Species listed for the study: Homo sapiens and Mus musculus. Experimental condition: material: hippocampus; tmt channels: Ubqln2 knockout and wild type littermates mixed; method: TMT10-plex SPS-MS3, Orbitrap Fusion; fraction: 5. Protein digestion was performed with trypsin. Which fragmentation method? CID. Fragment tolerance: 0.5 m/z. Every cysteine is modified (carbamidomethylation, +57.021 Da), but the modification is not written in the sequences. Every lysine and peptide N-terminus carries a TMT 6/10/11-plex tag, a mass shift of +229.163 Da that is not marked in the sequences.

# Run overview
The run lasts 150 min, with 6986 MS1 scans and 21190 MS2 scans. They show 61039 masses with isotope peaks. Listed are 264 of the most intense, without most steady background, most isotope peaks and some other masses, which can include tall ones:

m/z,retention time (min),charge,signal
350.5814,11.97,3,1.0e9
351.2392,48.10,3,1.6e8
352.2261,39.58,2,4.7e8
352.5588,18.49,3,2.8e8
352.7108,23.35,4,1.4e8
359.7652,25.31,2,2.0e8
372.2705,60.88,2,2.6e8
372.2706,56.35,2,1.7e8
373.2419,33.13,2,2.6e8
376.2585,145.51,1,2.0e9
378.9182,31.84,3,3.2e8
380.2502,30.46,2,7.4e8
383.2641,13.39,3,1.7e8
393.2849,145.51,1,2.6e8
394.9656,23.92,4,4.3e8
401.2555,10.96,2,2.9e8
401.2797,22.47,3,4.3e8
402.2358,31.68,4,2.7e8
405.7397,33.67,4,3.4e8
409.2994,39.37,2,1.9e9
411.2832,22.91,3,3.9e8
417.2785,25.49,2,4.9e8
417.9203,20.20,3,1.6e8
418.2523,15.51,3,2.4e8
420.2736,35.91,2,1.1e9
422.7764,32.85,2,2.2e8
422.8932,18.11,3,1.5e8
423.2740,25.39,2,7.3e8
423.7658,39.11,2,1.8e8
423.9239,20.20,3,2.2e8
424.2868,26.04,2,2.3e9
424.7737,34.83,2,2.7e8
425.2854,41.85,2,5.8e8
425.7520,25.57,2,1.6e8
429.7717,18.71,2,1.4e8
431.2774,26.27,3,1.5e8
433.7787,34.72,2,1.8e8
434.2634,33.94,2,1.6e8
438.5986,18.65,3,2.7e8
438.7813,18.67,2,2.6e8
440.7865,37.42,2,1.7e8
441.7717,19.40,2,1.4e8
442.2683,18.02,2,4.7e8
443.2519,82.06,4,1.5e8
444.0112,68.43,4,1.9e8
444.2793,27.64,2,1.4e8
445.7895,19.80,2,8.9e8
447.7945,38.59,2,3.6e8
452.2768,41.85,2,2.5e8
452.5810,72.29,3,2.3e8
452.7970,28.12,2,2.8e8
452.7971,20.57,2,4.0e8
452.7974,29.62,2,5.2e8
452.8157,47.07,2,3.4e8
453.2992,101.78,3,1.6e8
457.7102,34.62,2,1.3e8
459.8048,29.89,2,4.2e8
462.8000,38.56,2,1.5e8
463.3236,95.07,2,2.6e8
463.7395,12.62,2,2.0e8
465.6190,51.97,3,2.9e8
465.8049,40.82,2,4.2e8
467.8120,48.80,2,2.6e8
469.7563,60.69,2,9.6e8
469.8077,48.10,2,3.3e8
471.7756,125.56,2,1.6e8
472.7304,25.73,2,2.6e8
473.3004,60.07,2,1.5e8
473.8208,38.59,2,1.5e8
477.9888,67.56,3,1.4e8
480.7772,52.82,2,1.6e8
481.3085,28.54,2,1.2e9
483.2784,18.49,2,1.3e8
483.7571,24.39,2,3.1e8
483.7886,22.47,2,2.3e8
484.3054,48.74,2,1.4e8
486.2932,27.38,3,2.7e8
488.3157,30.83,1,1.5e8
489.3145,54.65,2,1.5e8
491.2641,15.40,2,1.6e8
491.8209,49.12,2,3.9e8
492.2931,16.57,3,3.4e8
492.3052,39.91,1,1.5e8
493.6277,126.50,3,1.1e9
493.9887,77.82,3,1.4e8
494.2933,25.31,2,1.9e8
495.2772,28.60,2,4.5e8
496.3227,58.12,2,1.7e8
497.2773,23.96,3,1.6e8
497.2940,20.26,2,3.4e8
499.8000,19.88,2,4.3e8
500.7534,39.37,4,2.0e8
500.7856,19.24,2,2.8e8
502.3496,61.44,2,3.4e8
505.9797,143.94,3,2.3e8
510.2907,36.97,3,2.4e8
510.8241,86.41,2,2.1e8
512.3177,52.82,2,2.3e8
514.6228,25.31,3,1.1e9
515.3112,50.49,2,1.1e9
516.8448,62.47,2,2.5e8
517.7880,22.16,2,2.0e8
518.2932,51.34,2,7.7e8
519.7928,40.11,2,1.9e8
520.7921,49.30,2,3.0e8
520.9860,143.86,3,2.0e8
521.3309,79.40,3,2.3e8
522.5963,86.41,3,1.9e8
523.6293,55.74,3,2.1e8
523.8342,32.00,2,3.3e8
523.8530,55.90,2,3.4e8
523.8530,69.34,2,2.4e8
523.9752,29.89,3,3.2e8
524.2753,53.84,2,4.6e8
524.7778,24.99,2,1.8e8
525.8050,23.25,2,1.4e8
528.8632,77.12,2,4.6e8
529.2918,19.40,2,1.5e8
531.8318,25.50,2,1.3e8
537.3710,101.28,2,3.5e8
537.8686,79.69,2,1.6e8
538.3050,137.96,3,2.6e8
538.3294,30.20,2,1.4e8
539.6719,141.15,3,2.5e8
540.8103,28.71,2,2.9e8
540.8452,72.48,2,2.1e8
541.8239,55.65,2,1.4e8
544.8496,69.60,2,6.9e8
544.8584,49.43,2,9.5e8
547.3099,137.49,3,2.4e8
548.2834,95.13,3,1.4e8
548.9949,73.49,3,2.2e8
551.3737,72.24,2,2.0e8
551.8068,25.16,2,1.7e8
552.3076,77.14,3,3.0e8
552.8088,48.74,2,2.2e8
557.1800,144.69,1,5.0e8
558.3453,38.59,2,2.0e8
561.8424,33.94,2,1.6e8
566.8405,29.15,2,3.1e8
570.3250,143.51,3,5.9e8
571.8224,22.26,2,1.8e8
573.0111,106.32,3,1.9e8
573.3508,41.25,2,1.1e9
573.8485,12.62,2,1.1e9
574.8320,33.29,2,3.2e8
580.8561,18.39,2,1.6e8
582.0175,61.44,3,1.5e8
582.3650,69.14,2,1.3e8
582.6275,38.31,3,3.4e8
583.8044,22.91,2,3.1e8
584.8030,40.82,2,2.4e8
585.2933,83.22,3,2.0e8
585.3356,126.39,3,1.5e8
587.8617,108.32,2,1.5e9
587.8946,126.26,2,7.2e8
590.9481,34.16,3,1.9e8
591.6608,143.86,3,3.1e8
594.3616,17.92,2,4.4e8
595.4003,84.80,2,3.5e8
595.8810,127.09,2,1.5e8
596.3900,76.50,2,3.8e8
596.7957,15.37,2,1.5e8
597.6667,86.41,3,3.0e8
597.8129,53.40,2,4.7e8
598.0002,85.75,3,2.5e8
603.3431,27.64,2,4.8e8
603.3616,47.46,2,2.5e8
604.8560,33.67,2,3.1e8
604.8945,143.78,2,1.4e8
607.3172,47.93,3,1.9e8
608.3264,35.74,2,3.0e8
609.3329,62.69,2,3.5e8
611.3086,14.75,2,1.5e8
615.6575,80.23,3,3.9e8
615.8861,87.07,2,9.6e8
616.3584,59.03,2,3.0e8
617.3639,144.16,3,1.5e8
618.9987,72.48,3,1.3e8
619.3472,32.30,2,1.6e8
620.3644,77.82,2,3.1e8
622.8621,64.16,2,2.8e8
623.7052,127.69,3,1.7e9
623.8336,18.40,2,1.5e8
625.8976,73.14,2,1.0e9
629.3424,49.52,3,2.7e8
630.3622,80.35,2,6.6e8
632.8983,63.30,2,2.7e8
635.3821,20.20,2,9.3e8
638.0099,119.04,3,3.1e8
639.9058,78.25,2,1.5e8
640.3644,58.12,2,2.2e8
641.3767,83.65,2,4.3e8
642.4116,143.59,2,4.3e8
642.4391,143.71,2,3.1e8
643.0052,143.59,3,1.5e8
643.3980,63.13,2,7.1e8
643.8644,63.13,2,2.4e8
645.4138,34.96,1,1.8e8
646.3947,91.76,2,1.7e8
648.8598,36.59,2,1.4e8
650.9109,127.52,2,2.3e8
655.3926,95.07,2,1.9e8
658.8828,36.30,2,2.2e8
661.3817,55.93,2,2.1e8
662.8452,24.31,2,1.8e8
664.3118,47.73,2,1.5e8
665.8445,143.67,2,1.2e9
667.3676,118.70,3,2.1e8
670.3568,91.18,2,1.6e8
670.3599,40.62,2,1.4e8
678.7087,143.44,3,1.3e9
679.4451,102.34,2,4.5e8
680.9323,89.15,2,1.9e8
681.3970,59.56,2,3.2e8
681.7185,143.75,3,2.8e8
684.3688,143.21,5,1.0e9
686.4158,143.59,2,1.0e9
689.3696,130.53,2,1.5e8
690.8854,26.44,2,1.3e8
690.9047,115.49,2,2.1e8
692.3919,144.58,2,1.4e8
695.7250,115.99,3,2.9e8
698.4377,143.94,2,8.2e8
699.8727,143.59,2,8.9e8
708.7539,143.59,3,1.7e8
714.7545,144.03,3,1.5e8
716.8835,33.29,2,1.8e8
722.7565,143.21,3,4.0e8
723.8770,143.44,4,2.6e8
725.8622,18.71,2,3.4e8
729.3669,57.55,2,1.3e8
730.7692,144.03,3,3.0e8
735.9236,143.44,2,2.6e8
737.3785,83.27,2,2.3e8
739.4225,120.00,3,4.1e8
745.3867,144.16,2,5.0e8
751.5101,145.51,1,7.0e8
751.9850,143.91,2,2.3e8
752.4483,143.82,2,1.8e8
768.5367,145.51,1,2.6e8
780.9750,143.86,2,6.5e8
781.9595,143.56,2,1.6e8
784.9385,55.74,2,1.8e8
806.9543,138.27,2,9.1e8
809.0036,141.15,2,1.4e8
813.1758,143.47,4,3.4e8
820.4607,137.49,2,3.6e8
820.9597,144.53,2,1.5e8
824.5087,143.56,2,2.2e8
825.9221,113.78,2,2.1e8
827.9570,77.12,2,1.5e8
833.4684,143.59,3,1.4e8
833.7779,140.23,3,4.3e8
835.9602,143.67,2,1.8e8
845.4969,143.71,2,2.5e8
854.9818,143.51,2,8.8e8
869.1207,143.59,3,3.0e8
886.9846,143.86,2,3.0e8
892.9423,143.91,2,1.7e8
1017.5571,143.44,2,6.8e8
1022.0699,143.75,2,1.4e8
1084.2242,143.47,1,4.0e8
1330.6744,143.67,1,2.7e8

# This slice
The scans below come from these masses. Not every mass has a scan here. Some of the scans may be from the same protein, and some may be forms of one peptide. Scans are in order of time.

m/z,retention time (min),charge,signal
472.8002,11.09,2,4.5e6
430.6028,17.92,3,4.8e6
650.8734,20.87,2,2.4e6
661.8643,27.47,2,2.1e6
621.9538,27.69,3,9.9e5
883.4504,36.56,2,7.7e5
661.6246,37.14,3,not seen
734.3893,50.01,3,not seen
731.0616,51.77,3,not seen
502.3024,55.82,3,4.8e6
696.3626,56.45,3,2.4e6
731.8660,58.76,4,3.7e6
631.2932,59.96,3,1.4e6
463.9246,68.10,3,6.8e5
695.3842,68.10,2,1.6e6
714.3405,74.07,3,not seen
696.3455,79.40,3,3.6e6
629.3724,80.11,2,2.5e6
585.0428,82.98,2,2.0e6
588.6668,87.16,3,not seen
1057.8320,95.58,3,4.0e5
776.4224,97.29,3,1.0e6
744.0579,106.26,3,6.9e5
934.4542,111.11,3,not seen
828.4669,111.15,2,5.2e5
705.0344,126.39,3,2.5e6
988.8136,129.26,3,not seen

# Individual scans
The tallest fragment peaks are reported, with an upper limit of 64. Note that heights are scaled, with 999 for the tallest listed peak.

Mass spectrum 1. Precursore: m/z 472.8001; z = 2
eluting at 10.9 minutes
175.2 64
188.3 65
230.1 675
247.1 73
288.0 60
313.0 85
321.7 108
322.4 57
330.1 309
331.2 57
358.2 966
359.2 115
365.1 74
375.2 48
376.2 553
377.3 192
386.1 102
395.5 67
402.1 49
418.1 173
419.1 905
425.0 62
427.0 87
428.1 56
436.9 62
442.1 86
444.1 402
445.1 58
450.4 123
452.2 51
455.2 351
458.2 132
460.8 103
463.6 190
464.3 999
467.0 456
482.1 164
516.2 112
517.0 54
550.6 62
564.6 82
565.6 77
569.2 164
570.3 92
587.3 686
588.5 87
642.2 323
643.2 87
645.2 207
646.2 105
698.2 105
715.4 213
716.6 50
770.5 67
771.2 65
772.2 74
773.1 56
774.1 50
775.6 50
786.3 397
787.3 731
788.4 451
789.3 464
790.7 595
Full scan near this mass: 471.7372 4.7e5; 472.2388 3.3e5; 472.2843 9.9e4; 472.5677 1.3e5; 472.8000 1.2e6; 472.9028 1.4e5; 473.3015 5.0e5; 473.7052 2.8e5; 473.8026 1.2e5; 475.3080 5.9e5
Peak labels: none made
Leading candidate: unidentified

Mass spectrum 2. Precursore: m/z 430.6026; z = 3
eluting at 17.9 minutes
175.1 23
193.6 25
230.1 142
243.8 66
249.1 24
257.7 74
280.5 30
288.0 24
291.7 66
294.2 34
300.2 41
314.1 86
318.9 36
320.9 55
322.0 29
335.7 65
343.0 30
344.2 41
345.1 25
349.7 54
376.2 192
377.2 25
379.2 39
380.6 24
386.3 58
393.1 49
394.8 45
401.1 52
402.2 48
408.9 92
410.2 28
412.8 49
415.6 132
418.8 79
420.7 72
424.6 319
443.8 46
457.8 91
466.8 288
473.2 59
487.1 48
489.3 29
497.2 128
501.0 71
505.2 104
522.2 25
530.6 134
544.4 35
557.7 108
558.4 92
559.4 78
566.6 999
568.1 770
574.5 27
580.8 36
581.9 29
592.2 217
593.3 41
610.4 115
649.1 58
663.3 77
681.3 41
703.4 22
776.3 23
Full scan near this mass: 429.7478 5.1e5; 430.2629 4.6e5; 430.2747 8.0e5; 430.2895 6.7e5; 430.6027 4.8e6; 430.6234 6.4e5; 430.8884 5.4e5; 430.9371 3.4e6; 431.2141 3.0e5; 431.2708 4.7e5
Peak labels: 376.2 y1 +K; 505.2 y2 +E; 592.2 y3 +S; 663.3 y4 +A; 776.3 y5 +I; 314.1 b3 2+ +RQI; 457.8 b6 2+ +ASE; 497.2 b2-NH3; 610.4 b3-NH3; 424.6 parent-H2O 3+; 377.2 y1 isotope; 593.3 y3 isotope
Leading candidate: RQIASEK (prob. 99%)
Source protein: RalA-binding protein 1 (Ralbp1, Q62172)

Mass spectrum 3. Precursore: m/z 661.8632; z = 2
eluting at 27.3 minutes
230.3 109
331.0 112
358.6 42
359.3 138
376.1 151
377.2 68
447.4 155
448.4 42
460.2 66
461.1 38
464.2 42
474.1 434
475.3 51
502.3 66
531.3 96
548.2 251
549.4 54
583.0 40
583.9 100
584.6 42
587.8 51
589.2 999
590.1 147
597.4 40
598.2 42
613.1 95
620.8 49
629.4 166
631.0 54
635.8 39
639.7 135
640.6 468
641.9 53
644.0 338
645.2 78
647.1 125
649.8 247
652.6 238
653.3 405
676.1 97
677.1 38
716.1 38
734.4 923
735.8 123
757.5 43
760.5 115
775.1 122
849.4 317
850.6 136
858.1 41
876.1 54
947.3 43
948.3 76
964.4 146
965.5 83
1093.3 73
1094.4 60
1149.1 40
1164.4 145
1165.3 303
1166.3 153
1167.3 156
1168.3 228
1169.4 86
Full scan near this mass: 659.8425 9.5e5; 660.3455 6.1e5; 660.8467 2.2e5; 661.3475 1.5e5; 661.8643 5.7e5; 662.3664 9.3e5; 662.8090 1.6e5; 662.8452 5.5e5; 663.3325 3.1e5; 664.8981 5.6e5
Peak labels: 376.1 y1 +K; 447.4 y2 +A; 548.2 y3 +T; 647.1 y4 +V; 734.4 y5 +S; 849.4 y6 +D; 964.4 y7 +D; 474.1 b2 +ED; 589.2 b3 +D; 676.1 b4 +S; 775.1 b5 +V; 876.1 b6 +T; 531.3 y3-NH3; 629.4 y4-H2O; 331.0 a1; 652.6 parent-H2O 2+; 448.4 y2 isotope; 475.3 b2 isotope; 590.1 b3 isotope; 677.1 b4 isotope; 965.5 y7 isotope
Leading candidate: EDDSVTAK (prob. 99%)
Source protein: ARF GTPase-activating protein GIT2 (Git2, Q9JLQ2)

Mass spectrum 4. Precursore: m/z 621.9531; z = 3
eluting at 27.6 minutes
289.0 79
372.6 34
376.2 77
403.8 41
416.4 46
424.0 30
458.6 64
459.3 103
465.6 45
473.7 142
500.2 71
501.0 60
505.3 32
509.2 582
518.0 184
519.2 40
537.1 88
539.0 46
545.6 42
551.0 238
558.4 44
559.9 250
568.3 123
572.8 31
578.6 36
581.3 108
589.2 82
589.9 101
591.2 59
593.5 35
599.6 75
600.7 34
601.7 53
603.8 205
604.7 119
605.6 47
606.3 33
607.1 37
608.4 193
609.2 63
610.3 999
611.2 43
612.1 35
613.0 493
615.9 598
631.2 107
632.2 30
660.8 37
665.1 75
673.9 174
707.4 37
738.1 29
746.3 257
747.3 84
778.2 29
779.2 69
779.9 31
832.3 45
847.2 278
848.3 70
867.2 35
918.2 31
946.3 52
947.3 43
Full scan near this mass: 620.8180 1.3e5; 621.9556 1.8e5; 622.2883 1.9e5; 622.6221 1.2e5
Peak labels: 289.0 y2 +NR; 518.0 y4 +ND; 631.2 y5 +I; 746.3 y6 +D; 847.2 y7 +T; 424.0 y7 2+; 918.2 y8 +A; 832.3 b6; 946.3 b7 +N; 473.7 b7 2+; 509.2 b8 2+ +A; 559.9 b9 2+ +T; 673.9 b11 2+ +DI; 608.4 b10-H2O 2+; 615.9 parent-H2O 3+; 519.2 y4 isotope; 632.2 y5 isotope; 848.3 y7 isotope
Leading candidate: ANMDNGNATDINDNR (prob. 99%)
Source protein: Kinesin heavy chain isoform 5A (Kif5a, P33175)

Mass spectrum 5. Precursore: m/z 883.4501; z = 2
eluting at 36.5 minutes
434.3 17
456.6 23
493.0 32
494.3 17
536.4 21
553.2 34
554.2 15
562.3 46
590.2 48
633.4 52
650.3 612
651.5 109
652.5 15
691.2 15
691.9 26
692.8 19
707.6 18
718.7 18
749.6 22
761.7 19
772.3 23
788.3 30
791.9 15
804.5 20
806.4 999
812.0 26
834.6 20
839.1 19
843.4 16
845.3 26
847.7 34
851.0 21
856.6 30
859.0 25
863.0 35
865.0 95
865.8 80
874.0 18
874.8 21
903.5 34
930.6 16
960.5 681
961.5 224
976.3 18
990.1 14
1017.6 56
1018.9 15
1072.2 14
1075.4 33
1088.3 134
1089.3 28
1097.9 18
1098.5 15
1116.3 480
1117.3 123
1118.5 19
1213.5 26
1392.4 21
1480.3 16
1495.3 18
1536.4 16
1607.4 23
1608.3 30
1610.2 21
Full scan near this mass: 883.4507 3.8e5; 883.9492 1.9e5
Peak labels: 553.2 y5; 650.3 y6 +P; 749.6 y7 +V; 903.5 y9 +PG; 960.5 y10 +G; 1075.4 y11 +D; 562.3 b4; 1017.6 b9; 1116.3 b10 +V; 1213.5 b11 +P; 633.4 y6-NH3; 845.3 b7-H2O; 806.4 y8 or b6; 554.2 y5 isotope; 961.5 y10 isotope; 1117.3 b10 isotope
Leading candidate: GSSTEDGPGVPPPSPR (prob. 99%)
Source protein: SH3 and multiple ankyrin repeat domains protein 1 (Shank1, D3YZU1)

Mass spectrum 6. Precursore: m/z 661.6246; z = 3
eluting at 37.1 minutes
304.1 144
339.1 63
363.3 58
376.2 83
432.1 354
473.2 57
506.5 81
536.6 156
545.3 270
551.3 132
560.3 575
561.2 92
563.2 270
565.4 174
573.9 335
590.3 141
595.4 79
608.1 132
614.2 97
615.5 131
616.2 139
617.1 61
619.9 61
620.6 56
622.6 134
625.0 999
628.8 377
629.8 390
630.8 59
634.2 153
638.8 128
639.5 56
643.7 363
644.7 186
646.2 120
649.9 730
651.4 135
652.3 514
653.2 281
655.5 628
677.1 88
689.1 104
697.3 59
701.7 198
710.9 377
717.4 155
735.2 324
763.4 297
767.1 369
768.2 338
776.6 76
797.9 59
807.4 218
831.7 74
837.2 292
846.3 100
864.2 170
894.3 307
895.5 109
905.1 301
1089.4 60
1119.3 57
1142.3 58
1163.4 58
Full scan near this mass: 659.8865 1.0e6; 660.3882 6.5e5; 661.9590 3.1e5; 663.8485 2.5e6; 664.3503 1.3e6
Peak labels: 304.1 y2 +ER; 432.1 y3 +Q; 563.2 y4 +M; 735.2 y6 +AT; 864.2 y7 +E; 1089.4 y9 +PQ; 545.3 y9 2+; 573.9 y10 2+ +G; 697.3 y12 2+ +SC; 590.3 b3 +DMN; 677.1 b4 +S; 339.1 b4 2+; 837.2 b5 +C; 894.3 b6 +G; 1119.3 b8 +PQ; 560.3 b8 2+; 625.0 b9 2+ +E; 710.9 b11 2+ +AT; 905.1 b14 2+ +MQE; 646.2 y5-H2O; 551.3 b8-H2O 2+; 651.4 b10-H2O 2+; 701.7 b11-H2O 2+; 767.1 b12-H2O 2+; 655.5 parent-H2O 3+; 895.5 b6 isotope
Leading candidate: DMNSCGPQEATMQER (prob. 99%)
Source protein: E3 ubiquitin-protein ligase MYCBP2 (Mycbp2, Q7TPH6)

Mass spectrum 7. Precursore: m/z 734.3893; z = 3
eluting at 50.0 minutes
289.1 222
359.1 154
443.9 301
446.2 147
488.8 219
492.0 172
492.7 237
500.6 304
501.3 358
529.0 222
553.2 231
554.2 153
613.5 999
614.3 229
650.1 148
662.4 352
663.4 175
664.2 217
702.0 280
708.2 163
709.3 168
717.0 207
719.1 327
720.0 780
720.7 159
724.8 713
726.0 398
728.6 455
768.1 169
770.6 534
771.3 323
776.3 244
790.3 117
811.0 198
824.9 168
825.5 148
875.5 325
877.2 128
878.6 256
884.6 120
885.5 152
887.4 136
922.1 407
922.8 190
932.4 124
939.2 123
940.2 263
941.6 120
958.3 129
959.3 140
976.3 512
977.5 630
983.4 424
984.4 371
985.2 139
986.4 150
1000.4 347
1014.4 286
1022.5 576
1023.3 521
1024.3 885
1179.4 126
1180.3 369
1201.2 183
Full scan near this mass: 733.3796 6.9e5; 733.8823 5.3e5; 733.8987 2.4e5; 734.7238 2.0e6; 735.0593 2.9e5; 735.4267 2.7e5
Peak labels: 553.2 y5; 709.3 y6 +R; 1000.4 y9 +PPP; 501.3 y9 2+; 613.5 y11 2+ +PQ; 664.2 y12 2+ +T; 770.6 y15 2+ +GGV; 878.6 y17 2+ +SE; 446.2 b2 +ES; 719.1 b5 +SEG; 776.3 b6 +G; 976.3 b8 +VT; 650.1 b11 2+ +PQP; 824.9 b14 2+ +PPR; 1014.4 b18 2+; 958.3 b8-H2O; 359.1 y3 or b1; 922.1 y18 2+ or b16 2+; 728.6 parent-H2O 3+
Leading candidate: ESSEGGVTPQPPPRPPSPR (prob. 99%)
Source protein: SH3 and multiple ankyrin repeat domains protein 1 (Shank1, D3YZU1)

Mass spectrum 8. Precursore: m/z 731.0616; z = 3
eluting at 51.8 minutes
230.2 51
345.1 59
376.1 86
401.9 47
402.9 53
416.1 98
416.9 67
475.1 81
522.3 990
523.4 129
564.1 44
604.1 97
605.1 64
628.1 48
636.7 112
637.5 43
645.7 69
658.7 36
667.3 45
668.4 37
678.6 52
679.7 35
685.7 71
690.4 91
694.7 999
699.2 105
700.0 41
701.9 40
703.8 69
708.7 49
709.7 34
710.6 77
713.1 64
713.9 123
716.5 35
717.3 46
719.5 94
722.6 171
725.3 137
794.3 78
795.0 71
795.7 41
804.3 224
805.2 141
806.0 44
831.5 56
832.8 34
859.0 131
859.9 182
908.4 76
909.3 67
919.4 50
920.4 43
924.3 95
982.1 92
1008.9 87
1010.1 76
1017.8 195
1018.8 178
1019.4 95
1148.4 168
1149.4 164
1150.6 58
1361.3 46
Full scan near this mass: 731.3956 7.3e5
Peak labels: 376.1 y1 +K; 475.1 y2 +V; 604.1 y3 +E; 804.3 y5 +AE; 919.4 y6 +D; 1148.4 y8 +TQ; 924.3 y12 2+; 345.1 b1 +D; 831.5 b3 +KE; 416.1 b3 2+; 522.3 b5 2+ +PD; 636.7 b7 2+ +TQ; 694.7 b8 2+ +D; 794.3 b10 2+ +AE; 859.0 b11 2+ +E; 908.4 b12 2+ +V; 725.3 parent-H2O 3+; 805.2 y5 isotope
Leading candidate: DKEPDTQDAEEVK (prob. 99%)
Source protein: Kinesin heavy chain isoform 5A (Kif5a, P33175)

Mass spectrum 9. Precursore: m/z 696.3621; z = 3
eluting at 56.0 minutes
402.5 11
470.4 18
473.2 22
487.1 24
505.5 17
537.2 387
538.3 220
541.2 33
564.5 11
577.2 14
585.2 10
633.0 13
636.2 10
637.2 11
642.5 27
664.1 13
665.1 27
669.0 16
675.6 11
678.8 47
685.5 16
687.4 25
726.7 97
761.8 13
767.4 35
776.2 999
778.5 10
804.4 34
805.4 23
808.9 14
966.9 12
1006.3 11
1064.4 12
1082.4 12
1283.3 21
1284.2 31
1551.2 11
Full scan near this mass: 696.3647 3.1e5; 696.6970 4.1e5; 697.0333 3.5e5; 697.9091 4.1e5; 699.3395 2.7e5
Peak labels: 537.2 y5; 804.4 y8 +PAV; 487.1 b3 +AAD; 541.2 b11 2+; 1283.3 b13 +SD; 642.5 b13 2+; 726.7 b15 2+ +PA; 776.2 b16 2+ +V; 805.4 y8 isotope
Leading candidate: AADPGPGSGAASDPAVPPPAR (prob. 90%)
Source protein: Protein phosphatase 1 regulatory subunit 12C (Ppp1r12c, Q3UMT1)

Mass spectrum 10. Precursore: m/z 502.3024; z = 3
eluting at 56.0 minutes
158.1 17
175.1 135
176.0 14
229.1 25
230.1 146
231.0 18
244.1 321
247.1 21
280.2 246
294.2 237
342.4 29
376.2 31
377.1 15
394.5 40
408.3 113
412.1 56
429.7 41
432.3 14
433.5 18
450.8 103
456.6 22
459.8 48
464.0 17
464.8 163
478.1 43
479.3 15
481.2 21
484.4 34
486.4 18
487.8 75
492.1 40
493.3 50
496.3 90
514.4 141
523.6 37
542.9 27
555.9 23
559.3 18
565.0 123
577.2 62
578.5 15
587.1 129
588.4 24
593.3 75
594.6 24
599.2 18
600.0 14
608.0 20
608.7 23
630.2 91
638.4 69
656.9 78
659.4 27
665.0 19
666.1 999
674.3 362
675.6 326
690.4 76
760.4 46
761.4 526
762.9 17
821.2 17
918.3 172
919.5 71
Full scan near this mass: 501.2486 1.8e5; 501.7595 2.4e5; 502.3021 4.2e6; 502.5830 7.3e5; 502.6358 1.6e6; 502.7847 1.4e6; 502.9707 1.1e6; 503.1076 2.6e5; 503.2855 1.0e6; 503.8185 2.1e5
Peak labels: 175.1 y1 +R; 478.1 y4 +TSD; 577.2 y5 +V; 690.4 y6 +I; 918.3 y8 +PM; 459.8 y8 2+; 587.1 b1 +K; 294.2 b1 2+; 408.3 b3 2+ +PM; 464.8 b4 2+ +I; 514.4 b5 2+ +V; 565.0 b6 2+ +T; 666.1 b8 2+ +SD; 280.2 y5-H2O 2+; 450.8 y8-H2O 2+; 496.3 parent-H2O 3+; 919.5 y8 isotope
Leading candidate: KPMIVTSDR (prob. 99%)
Source protein: Rho GTPase-activating protein 39 (Arhgap39, P59281)

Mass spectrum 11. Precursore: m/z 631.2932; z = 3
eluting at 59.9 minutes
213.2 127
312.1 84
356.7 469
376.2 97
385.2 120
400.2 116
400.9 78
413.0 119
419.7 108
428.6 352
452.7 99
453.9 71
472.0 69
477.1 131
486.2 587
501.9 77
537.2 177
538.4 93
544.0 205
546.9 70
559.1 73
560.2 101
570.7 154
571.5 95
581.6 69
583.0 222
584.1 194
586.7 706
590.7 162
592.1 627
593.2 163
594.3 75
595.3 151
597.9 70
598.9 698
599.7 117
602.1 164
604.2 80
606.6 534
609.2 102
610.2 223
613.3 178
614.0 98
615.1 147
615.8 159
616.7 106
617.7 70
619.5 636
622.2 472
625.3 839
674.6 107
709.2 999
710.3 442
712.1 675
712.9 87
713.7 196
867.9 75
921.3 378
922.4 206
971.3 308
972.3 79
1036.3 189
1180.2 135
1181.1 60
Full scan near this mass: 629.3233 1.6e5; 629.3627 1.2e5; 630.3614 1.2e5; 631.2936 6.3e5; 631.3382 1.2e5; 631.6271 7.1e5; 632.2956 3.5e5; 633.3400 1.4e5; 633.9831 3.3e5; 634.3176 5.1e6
Peak labels: 312.1 y2 +HR; 413.0 y3 +T; 615.1 y5 +AM; 712.1 y6 +P; 356.7 y6 2+; 400.2 y7 2+ +S; 428.6 y8 2+ +G; 971.3 y9 +N[Deamidated]; 486.2 y9 2+; 592.1 y11 2+ +PD; 595.3 b3 +MFS; 709.2 b4 +N; 921.3 b6 +PD; 1036.3 b7 +N[Deamidated]; 590.7 b9 2+ +GS; 674.6 b11 2+ +PA; 419.7 y8-H2O 2+; 477.1 y9-H2O 2+; 581.6 b9-H2O 2+; 544.0 y4 or y10 2+; 625.3 parent-H2O 3+; 710.3 b4 isotope; 922.4 b6 isotope; 972.3 y9 isotope
Leading candidate: MFSNPDN[Deamidated]GSPAMTHR (prob. 98%)
Source protein: Electrogenic sodium bicarbonate cotransporter 1 (Slc4a4, O88343)

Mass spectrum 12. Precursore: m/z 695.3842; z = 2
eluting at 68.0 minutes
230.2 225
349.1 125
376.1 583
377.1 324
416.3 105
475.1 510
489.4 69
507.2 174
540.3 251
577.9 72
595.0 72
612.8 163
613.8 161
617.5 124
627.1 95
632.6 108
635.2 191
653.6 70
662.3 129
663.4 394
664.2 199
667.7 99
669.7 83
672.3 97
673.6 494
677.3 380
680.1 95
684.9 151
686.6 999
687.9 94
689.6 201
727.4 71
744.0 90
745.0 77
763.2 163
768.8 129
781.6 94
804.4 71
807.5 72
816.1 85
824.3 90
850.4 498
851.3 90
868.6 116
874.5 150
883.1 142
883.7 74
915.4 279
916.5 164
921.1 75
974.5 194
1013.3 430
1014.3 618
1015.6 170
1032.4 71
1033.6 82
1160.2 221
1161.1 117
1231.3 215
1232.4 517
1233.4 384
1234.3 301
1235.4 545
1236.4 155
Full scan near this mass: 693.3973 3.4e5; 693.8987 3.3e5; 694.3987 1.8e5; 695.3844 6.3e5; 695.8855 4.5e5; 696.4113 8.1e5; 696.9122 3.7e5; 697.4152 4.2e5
Peak labels: 376.1 y1 +K; 507.2 y2 +M; 635.2 y3 +Q; 763.2 y4 +Q; 850.4 y5 +S; 1013.3 y6 +Y; 540.3 b2 +FY; 627.1 b3 +S; 1014.3 b6 +QQM; 349.1 a1; 686.6 parent-H2O 2+; 851.3 y5 isotope
Leading candidate: FYSQQMK (prob. 99%)
Source protein: Son of sevenless homolog 1 (Sos1, Q62245)

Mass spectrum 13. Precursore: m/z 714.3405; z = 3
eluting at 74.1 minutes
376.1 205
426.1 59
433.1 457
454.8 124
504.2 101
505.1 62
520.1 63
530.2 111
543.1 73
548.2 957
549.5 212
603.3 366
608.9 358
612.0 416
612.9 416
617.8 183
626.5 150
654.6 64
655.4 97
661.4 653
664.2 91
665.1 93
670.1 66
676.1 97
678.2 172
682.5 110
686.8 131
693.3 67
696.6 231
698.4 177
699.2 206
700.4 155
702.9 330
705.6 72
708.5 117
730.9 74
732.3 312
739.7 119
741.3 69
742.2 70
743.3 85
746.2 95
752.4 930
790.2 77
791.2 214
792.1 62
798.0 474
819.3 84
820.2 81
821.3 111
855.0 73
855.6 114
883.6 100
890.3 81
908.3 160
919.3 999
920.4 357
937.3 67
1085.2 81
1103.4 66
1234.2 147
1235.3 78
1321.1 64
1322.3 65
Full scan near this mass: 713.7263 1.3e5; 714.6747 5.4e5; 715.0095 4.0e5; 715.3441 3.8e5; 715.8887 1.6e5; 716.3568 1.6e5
Peak labels: 376.1 y1 +K; 504.2 y2 +Q; 664.2 y3 +C; 549.5 y6 2+ +CSW; 626.5 y8 2+ +PG; 698.4 y10 2+ +SG; 746.2 b4; 739.7 b11 2+; 883.6 b13 2+ +CQ; 819.3 b12 2+ or y12 2+; 708.5 parent-H2O 3+
Leading candidate: DCIQSGPGCSWCQK (prob. 85%); or something else (prob. 15%)
Source protein: Integrin beta-2 (Itgb2, P11835)

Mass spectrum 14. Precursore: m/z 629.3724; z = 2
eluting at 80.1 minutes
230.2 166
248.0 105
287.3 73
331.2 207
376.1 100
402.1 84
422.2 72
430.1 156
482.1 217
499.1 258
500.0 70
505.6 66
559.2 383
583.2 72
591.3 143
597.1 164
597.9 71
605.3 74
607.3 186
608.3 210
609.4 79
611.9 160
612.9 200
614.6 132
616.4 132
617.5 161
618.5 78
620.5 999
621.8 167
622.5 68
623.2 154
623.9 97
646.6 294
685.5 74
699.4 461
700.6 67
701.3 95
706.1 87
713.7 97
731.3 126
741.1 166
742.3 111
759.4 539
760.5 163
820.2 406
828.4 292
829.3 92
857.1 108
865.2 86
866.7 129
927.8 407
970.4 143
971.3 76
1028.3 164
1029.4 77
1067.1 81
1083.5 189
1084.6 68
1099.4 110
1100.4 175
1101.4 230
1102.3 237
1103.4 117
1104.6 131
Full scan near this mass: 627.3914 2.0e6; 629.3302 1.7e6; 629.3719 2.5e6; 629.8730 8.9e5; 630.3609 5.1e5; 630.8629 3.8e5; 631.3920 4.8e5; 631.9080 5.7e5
Peak labels: 402.1 y3 +NLR; 499.1 y4 +P; 699.4 y6 +SL; 828.4 y7 +E; 927.8 y8 +V; 331.2 b1 +T; 430.1 b2 +V; 559.2 b3 +E; 759.4 b5 +SL; 970.4 b7 +PN; 1083.5 b8 +L; 620.5 parent-H2O 2+; 500.0 y4 isotope; 700.6 y6 isotope; 760.5 b5 isotope; 829.3 y7 isotope; 971.3 b7 isotope; 1084.6 b8 isotope
Leading candidate: TVESLPNLR (prob. 99%)
Source protein: Leucine-rich repeat neuronal protein 1 (Lrrn1, Q61809)

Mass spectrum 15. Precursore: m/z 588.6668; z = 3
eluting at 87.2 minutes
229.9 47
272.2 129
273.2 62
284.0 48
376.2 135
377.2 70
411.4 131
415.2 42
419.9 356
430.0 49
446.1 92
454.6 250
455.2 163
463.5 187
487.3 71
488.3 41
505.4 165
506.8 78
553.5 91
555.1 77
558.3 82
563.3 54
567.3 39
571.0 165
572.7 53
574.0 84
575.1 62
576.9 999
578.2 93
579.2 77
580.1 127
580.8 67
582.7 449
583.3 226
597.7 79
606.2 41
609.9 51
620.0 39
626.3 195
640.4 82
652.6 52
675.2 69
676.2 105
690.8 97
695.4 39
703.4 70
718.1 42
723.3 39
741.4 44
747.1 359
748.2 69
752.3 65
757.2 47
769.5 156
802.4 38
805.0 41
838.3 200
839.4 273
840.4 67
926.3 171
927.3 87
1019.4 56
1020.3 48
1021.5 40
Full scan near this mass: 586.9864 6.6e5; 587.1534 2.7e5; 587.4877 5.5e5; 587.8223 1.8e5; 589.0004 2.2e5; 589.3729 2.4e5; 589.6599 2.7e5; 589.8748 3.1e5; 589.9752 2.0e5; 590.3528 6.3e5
Peak labels: 272.2 y2 +PR; 640.4 y6; 741.4 y7 +T; 838.3 y8 +P; 419.9 y8 2+; 506.8 y10 2+ +SS; 487.3 b3 +GSL; 752.3 b6 +PPA; 839.4 b7 +S; 926.3 b8 +S; 690.8 b13 2+; 747.1 b14 2+ +L; 723.3 y7-H2O; 463.5 y9 2+ or b8 2+; 582.7 parent-H2O 3+; 840.4 b7 isotope; 927.3 b8 isotope
Leading candidate: GSLPPASSPTSPALPR (prob. 99%)
Source protein: SH3 and multiple ankyrin repeat domains protein 1 (Shank1, D3YZU1)

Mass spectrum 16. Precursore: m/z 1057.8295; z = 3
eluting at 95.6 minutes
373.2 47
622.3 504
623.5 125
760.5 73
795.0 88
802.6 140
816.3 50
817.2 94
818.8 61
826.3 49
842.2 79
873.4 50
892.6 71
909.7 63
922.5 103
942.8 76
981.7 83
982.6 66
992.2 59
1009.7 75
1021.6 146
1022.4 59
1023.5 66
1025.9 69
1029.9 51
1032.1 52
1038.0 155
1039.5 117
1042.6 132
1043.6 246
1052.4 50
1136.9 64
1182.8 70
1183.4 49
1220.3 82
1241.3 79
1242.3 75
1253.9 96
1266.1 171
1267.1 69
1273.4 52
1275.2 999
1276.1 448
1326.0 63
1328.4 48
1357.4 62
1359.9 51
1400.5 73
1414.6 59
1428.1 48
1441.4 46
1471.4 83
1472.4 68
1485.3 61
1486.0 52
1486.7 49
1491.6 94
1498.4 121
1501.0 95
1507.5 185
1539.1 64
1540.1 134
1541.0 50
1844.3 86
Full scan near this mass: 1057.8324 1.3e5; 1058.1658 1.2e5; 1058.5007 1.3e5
Peak labels: 1021.6 y9; 1275.2 y23 2+; 622.3 b4; 842.2 b6 +GY; 1182.8 b9 +RPS; 816.3 b13 2+; 1266.1 y23-H2O 2+; 981.7 b7-NH3; 1441.4 b25-H2O 2+; 623.5 b4 isotope; 982.6 b7-NH3 isotope; 1022.4 y9 isotope
Leading candidate: GGYDGYRPSFSNTPNSGYTQSQFSAPR picked at isotope +1 (prob. 25%); or GGYDGYRPSFSNTPNSGYSQSQFTAPR picked at isotope +1 (prob. 10%); or something else (prob. 65%)
Source protein: Caprin-1 (CAPRIN1, Q14444, Homo sapiens), if the peptide is right

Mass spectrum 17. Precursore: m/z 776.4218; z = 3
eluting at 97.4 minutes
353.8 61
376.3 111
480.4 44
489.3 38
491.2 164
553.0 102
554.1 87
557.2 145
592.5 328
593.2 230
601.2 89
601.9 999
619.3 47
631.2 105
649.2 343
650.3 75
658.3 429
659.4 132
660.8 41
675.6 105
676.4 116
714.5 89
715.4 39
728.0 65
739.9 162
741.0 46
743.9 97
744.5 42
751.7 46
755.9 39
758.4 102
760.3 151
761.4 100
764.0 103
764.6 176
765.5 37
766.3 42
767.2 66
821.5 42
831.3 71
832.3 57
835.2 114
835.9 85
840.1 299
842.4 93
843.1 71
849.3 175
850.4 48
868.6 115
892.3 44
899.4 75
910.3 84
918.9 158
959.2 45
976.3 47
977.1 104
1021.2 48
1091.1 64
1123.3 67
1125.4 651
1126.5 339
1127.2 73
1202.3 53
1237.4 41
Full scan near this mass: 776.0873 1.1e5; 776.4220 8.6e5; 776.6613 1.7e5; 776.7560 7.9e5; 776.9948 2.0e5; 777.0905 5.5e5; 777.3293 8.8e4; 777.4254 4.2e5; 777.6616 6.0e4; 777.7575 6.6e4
Peak labels: 376.3 y1 +K; 491.2 y2 +D; 592.5 y3 +T; 649.2 y4 +G; 849.3 y6 +AE; 489.3 y7 2+ +Q; 553.0 y9 2+ +GA; 601.9 y10 2+ +P; 743.9 y13 2+ +GPE; 835.2 y15 2+ +PS; 557.2 b3 +TLL; 658.3 b4 +T; 842.4 b6 +PS; 899.4 b7 +G; 1125.4 b9 +PE; 675.6 b12 2+ +PGA; 739.9 b13 2+ +Q; 840.1 b15 2+ +AE; 868.6 b16 2+ +G; 918.9 b17 2+ +T; 976.3 b18 2+ +D; 760.3 y5-H2O; 766.3 b14-H2O 2+; 631.2 y4-H2O or b11-H2O 2+; 650.3 y4 isotope; 659.4 b4 isotope; 850.4 y6 isotope; 1126.5 b9 isotope
Leading candidate: TLLTPSGPEPGAQAEGTDK (prob. 99%)
Source protein: Adenylate cyclase type 8 (Adcy8, P97490)

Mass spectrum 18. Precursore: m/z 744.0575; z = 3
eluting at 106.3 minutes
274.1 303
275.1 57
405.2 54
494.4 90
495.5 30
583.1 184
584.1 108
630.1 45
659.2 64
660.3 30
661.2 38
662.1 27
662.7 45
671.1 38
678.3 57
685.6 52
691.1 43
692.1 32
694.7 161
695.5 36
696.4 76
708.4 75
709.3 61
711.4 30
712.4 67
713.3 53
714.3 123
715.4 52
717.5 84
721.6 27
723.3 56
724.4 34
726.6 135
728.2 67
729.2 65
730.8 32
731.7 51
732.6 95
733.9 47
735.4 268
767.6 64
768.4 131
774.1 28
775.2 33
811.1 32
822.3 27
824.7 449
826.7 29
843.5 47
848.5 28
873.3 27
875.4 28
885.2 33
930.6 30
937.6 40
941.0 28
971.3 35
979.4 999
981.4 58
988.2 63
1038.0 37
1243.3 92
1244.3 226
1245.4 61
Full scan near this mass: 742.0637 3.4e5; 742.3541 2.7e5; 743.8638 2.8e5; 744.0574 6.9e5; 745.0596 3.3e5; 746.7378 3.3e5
Peak labels: 274.1 y2 +VR; 583.1 y5 +PPD; 696.4 y6 +L; 494.4 y9 2+ +PGH; 1243.3 b9; 824.7 b13 2+; 979.4 b16 2+ +PPD
Leading candidate: QLSWNAAQDPGHLPPDVR (prob. 90%)
Source protein: G-protein-signaling modulator 1 (Gpsm1, Q6IR34)

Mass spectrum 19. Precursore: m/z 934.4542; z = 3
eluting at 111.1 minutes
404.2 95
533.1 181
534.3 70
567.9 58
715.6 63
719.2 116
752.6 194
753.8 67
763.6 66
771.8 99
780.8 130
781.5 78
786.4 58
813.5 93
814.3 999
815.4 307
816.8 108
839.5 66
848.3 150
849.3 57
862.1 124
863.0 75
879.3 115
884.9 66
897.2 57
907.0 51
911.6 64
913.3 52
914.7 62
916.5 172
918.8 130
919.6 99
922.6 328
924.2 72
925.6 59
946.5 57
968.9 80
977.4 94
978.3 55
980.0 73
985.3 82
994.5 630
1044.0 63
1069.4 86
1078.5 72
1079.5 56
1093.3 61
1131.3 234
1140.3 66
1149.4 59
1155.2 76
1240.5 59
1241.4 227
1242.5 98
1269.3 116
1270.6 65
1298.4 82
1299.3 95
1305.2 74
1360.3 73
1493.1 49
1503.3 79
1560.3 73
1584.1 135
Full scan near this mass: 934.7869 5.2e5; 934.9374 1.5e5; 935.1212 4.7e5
Peak labels: 404.2 y3 +TQR; 533.1 y4 +E; 719.2 y5 +W; 848.3 y6 +E; 977.4 y7 +E; 1078.5 y8 +T; 1149.4 y9 +A; 752.6 y12 2+ +PEQ; 780.8 y13 2+ +G; 816.8 y14 2+ +A; 994.5 y18 2+; 1044.0 y19 2+ +V; 814.3 b5; 1069.4 b8 +PGT; 1131.3 y9-H2O; 771.8 y13-H2O 2+; 985.3 y18-H2O 2+; 1305.2 b22-H2O 2+; 786.4 a5; 968.9 b17-H2O 2+ or b17-NH3 2+; 534.3 y4 isotope; 815.4 b5 isotope; 849.3 y6 isotope; 978.3 y7 isotope; 1079.5 y8 isotope
Leading candidate: LDQEVPGTTAGPEQATEEWETQR (prob. 99%)
Source protein: NFX1-type zinc finger-containing protein 1 (Znfx1, Q8R151)

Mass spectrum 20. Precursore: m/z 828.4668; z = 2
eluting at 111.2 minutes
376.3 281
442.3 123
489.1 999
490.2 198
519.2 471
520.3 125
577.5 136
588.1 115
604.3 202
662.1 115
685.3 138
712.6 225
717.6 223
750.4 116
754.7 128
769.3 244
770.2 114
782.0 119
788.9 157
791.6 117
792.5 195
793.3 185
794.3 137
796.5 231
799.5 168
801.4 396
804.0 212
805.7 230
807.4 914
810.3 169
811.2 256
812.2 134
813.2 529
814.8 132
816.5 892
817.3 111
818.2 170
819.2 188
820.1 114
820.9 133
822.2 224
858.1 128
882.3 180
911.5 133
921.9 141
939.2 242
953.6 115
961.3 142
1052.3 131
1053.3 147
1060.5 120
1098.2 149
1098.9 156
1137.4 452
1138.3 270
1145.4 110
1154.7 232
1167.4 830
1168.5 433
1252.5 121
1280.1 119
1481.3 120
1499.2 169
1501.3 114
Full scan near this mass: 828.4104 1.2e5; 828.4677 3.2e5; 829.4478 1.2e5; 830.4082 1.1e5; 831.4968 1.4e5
Peak labels: 489.1 y2 +LK; 604.3 y3 +D; 717.6 y4 +I; 816.5 y5 +V; 1137.4 y8 +SYA; 1252.5 y9 +D; 519.2 b3 +SSD; 769.3 b5 +SY; 939.2 b7 +AV; 1052.3 b8 +I; 1167.4 b9 +D; 799.5 y5-NH3; 588.1 b4-H2O; 822.2 b6-H2O; 376.3 y1 or a2; 819.2 parent-H2O 2+; 490.2 y2 isotope; 520.3 b3 isotope; 770.2 b5 isotope; 817.3 y5 isotope; 1138.3 y8 isotope; 1168.5 b9 isotope
Leading candidate: SSDSYAVIDLK (prob. 99%)
Source protein: Fibroblast growth factor receptor substrate 3 (Frs3, Q91WJ0)

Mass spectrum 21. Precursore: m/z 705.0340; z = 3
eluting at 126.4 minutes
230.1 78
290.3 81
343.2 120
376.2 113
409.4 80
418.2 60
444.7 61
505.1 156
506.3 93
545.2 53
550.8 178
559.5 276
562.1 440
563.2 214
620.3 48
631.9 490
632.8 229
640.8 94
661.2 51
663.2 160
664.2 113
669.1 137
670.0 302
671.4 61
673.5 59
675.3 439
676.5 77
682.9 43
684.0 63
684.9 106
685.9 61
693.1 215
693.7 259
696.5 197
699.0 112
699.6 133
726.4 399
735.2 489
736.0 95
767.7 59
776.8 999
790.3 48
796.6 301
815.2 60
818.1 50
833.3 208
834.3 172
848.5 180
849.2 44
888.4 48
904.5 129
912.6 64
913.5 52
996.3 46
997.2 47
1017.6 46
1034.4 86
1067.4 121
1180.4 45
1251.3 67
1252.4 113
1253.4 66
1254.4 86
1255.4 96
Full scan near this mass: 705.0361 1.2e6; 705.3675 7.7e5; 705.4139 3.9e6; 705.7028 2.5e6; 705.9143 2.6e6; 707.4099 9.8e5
Peak labels: 418.2 y3 +QDR; 505.1 y4 +S; 562.1 y5 +G; 663.2 y6 +T; 833.3 y8 +GL; 996.3 y9 +Y; 888.4 b7; 559.5 b9 2+ +QT; 640.8 b10 2+ +Y; 669.1 b11 2+ +G; 726.4 b12 2+ +L; 776.8 b13 2+ +T; 848.5 b15 2+ +GS; 912.6 b16 2+ +Q; 545.2 y5-NH3; 815.2 y8-H2O; 631.9 b10-H2O 2+; 699.0 parent-H2O 3+; 563.2 y5 isotope
Leading candidate: AAANLFAQTYGLTGSQDR (prob. 99%)
Source protein: Ubiquitin-like modifier-activating enzyme 1 (Uba1, Q02053)

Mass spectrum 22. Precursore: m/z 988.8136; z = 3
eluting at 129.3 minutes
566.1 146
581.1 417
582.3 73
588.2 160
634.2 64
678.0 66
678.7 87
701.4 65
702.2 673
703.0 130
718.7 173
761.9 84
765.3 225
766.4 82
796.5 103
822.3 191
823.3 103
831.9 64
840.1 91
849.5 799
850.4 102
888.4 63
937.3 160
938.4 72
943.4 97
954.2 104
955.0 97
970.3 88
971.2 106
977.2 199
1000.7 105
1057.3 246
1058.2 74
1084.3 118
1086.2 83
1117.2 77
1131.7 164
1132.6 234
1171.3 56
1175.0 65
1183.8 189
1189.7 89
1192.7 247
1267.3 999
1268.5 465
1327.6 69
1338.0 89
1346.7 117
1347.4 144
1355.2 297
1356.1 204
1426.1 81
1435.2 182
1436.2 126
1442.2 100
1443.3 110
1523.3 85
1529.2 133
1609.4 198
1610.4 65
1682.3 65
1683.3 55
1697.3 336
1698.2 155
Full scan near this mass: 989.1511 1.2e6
Peak labels: 581.1 y5; 822.3 y8 +GPS; 937.3 y9 +D; 1084.3 y10 +F; 1171.3 y11 +S; 1355.2 y13 +PS; 678.0 y13 2+; 1697.3 y17; 849.5 y17 2+; 954.2 y19 2+ +PL; 1131.7 y24 2+; 588.2 b4; 702.2 b5 +N; 943.4 b8 +PGS; 1057.3 b10 +GG; 1267.3 b12 +PL; 634.2 b12 2+; 718.7 b14 2+ +PA; 761.9 b15 2+ +S; 1192.7 b24 2+; 796.5 b16-H2O 2+; 888.4 b18-H2O 2+; 1338.0 b27-H2O 2+; 765.3 y7 or y15 2+; 1347.4 b27 2+ or b13-NH3; 582.3 y5 isotope; 823.3 y8 isotope; 938.4 y9 isotope; 1058.2 b10 isotope; 1268.5 b12 isotope; 1356.1 y13 isotope; 1698.2 y17 isotope
Leading candidate: GGPFNPGSGGPLPASSPSSFDGPSPPDPR (prob. 99%)
Source protein: SH3 and multiple ankyrin repeat domains protein 1 (Shank1, D3YZU1)

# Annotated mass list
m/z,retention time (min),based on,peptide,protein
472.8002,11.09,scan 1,no label,-
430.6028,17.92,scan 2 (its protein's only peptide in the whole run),RQIASEK,Ralbp1 (rests on one peptide)
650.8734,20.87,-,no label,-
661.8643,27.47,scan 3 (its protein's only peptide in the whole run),EDDSVTAK,Git2 (rests on one peptide)
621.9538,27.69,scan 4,ANMDNGNATDINDNR,Kif5a
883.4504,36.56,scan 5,GSSTEDGPGVPPPSPR,Shank1
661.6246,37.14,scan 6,DMNSCGPQEATMQER,Mycbp2
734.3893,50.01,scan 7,ESSEGGVTPQPPPRPPSPR,Shank1
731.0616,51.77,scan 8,DKEPDTQDAEEVK,Kif5a
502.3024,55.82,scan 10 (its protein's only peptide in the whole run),KPMIVTSDR,Arhgap39 (rests on one peptide)
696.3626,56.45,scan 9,AADPGPGSGAASDPAVPPPAR,Ppp1r12c
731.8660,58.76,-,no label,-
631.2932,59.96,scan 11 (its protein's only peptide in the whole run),MFSNPDN[Deamidated]GSPAMTHR,Slc4a4 (rests on one peptide)
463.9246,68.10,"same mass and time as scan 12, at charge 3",FYSQQMK,Sos1
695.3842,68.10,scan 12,FYSQQMK,Sos1
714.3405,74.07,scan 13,DCIQSGPGCSWCQK,Itgb2
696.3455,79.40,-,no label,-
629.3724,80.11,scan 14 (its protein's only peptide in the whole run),TVESLPNLR,Lrrn1 (rests on one peptide)
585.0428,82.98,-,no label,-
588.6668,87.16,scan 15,GSLPPASSPTSPALPR,Shank1
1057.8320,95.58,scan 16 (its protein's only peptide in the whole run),GGYDGYRPSFSNTPNSGYTQSQFSAPR picked at isotope +1 (only a guess),"CAPRIN1, if the peptide is right (rests on one peptide)"
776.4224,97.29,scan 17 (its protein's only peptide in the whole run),TLLTPSGPEPGAQAEGTDK,Adcy8 (rests on one peptide)
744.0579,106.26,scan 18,QLSWNAAQDPGHLPPDVR,Gpsm1
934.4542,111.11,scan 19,LDQEVPGTTAGPEQATEEWETQR,Znfx1
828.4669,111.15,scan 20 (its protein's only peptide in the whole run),SSDSYAVIDLK,Frs3 (rests on one peptide)
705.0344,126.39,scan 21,AAANLFAQTYGLTGSQDR,Uba1
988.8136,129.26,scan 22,GGPFNPGSGGPLPASSPSSFDGPSPPDPR,Shank1

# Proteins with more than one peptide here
- Scans 4 and 8: 2 peptides of Kinesin heavy chain isoform 5A (Kif5a, P33175). These scans cover residues 684-696 and 988-1002 of its 1027 residues.
- Scans 5, 7, 15 and 22: 4 peptides of SH3 and multiple ankyrin repeat domains protein 1 (Shank1, D3YZU1). These scans cover residues 959-987, 1131-1146, 1370-1388 and 1515-1530 of its 2167 residues.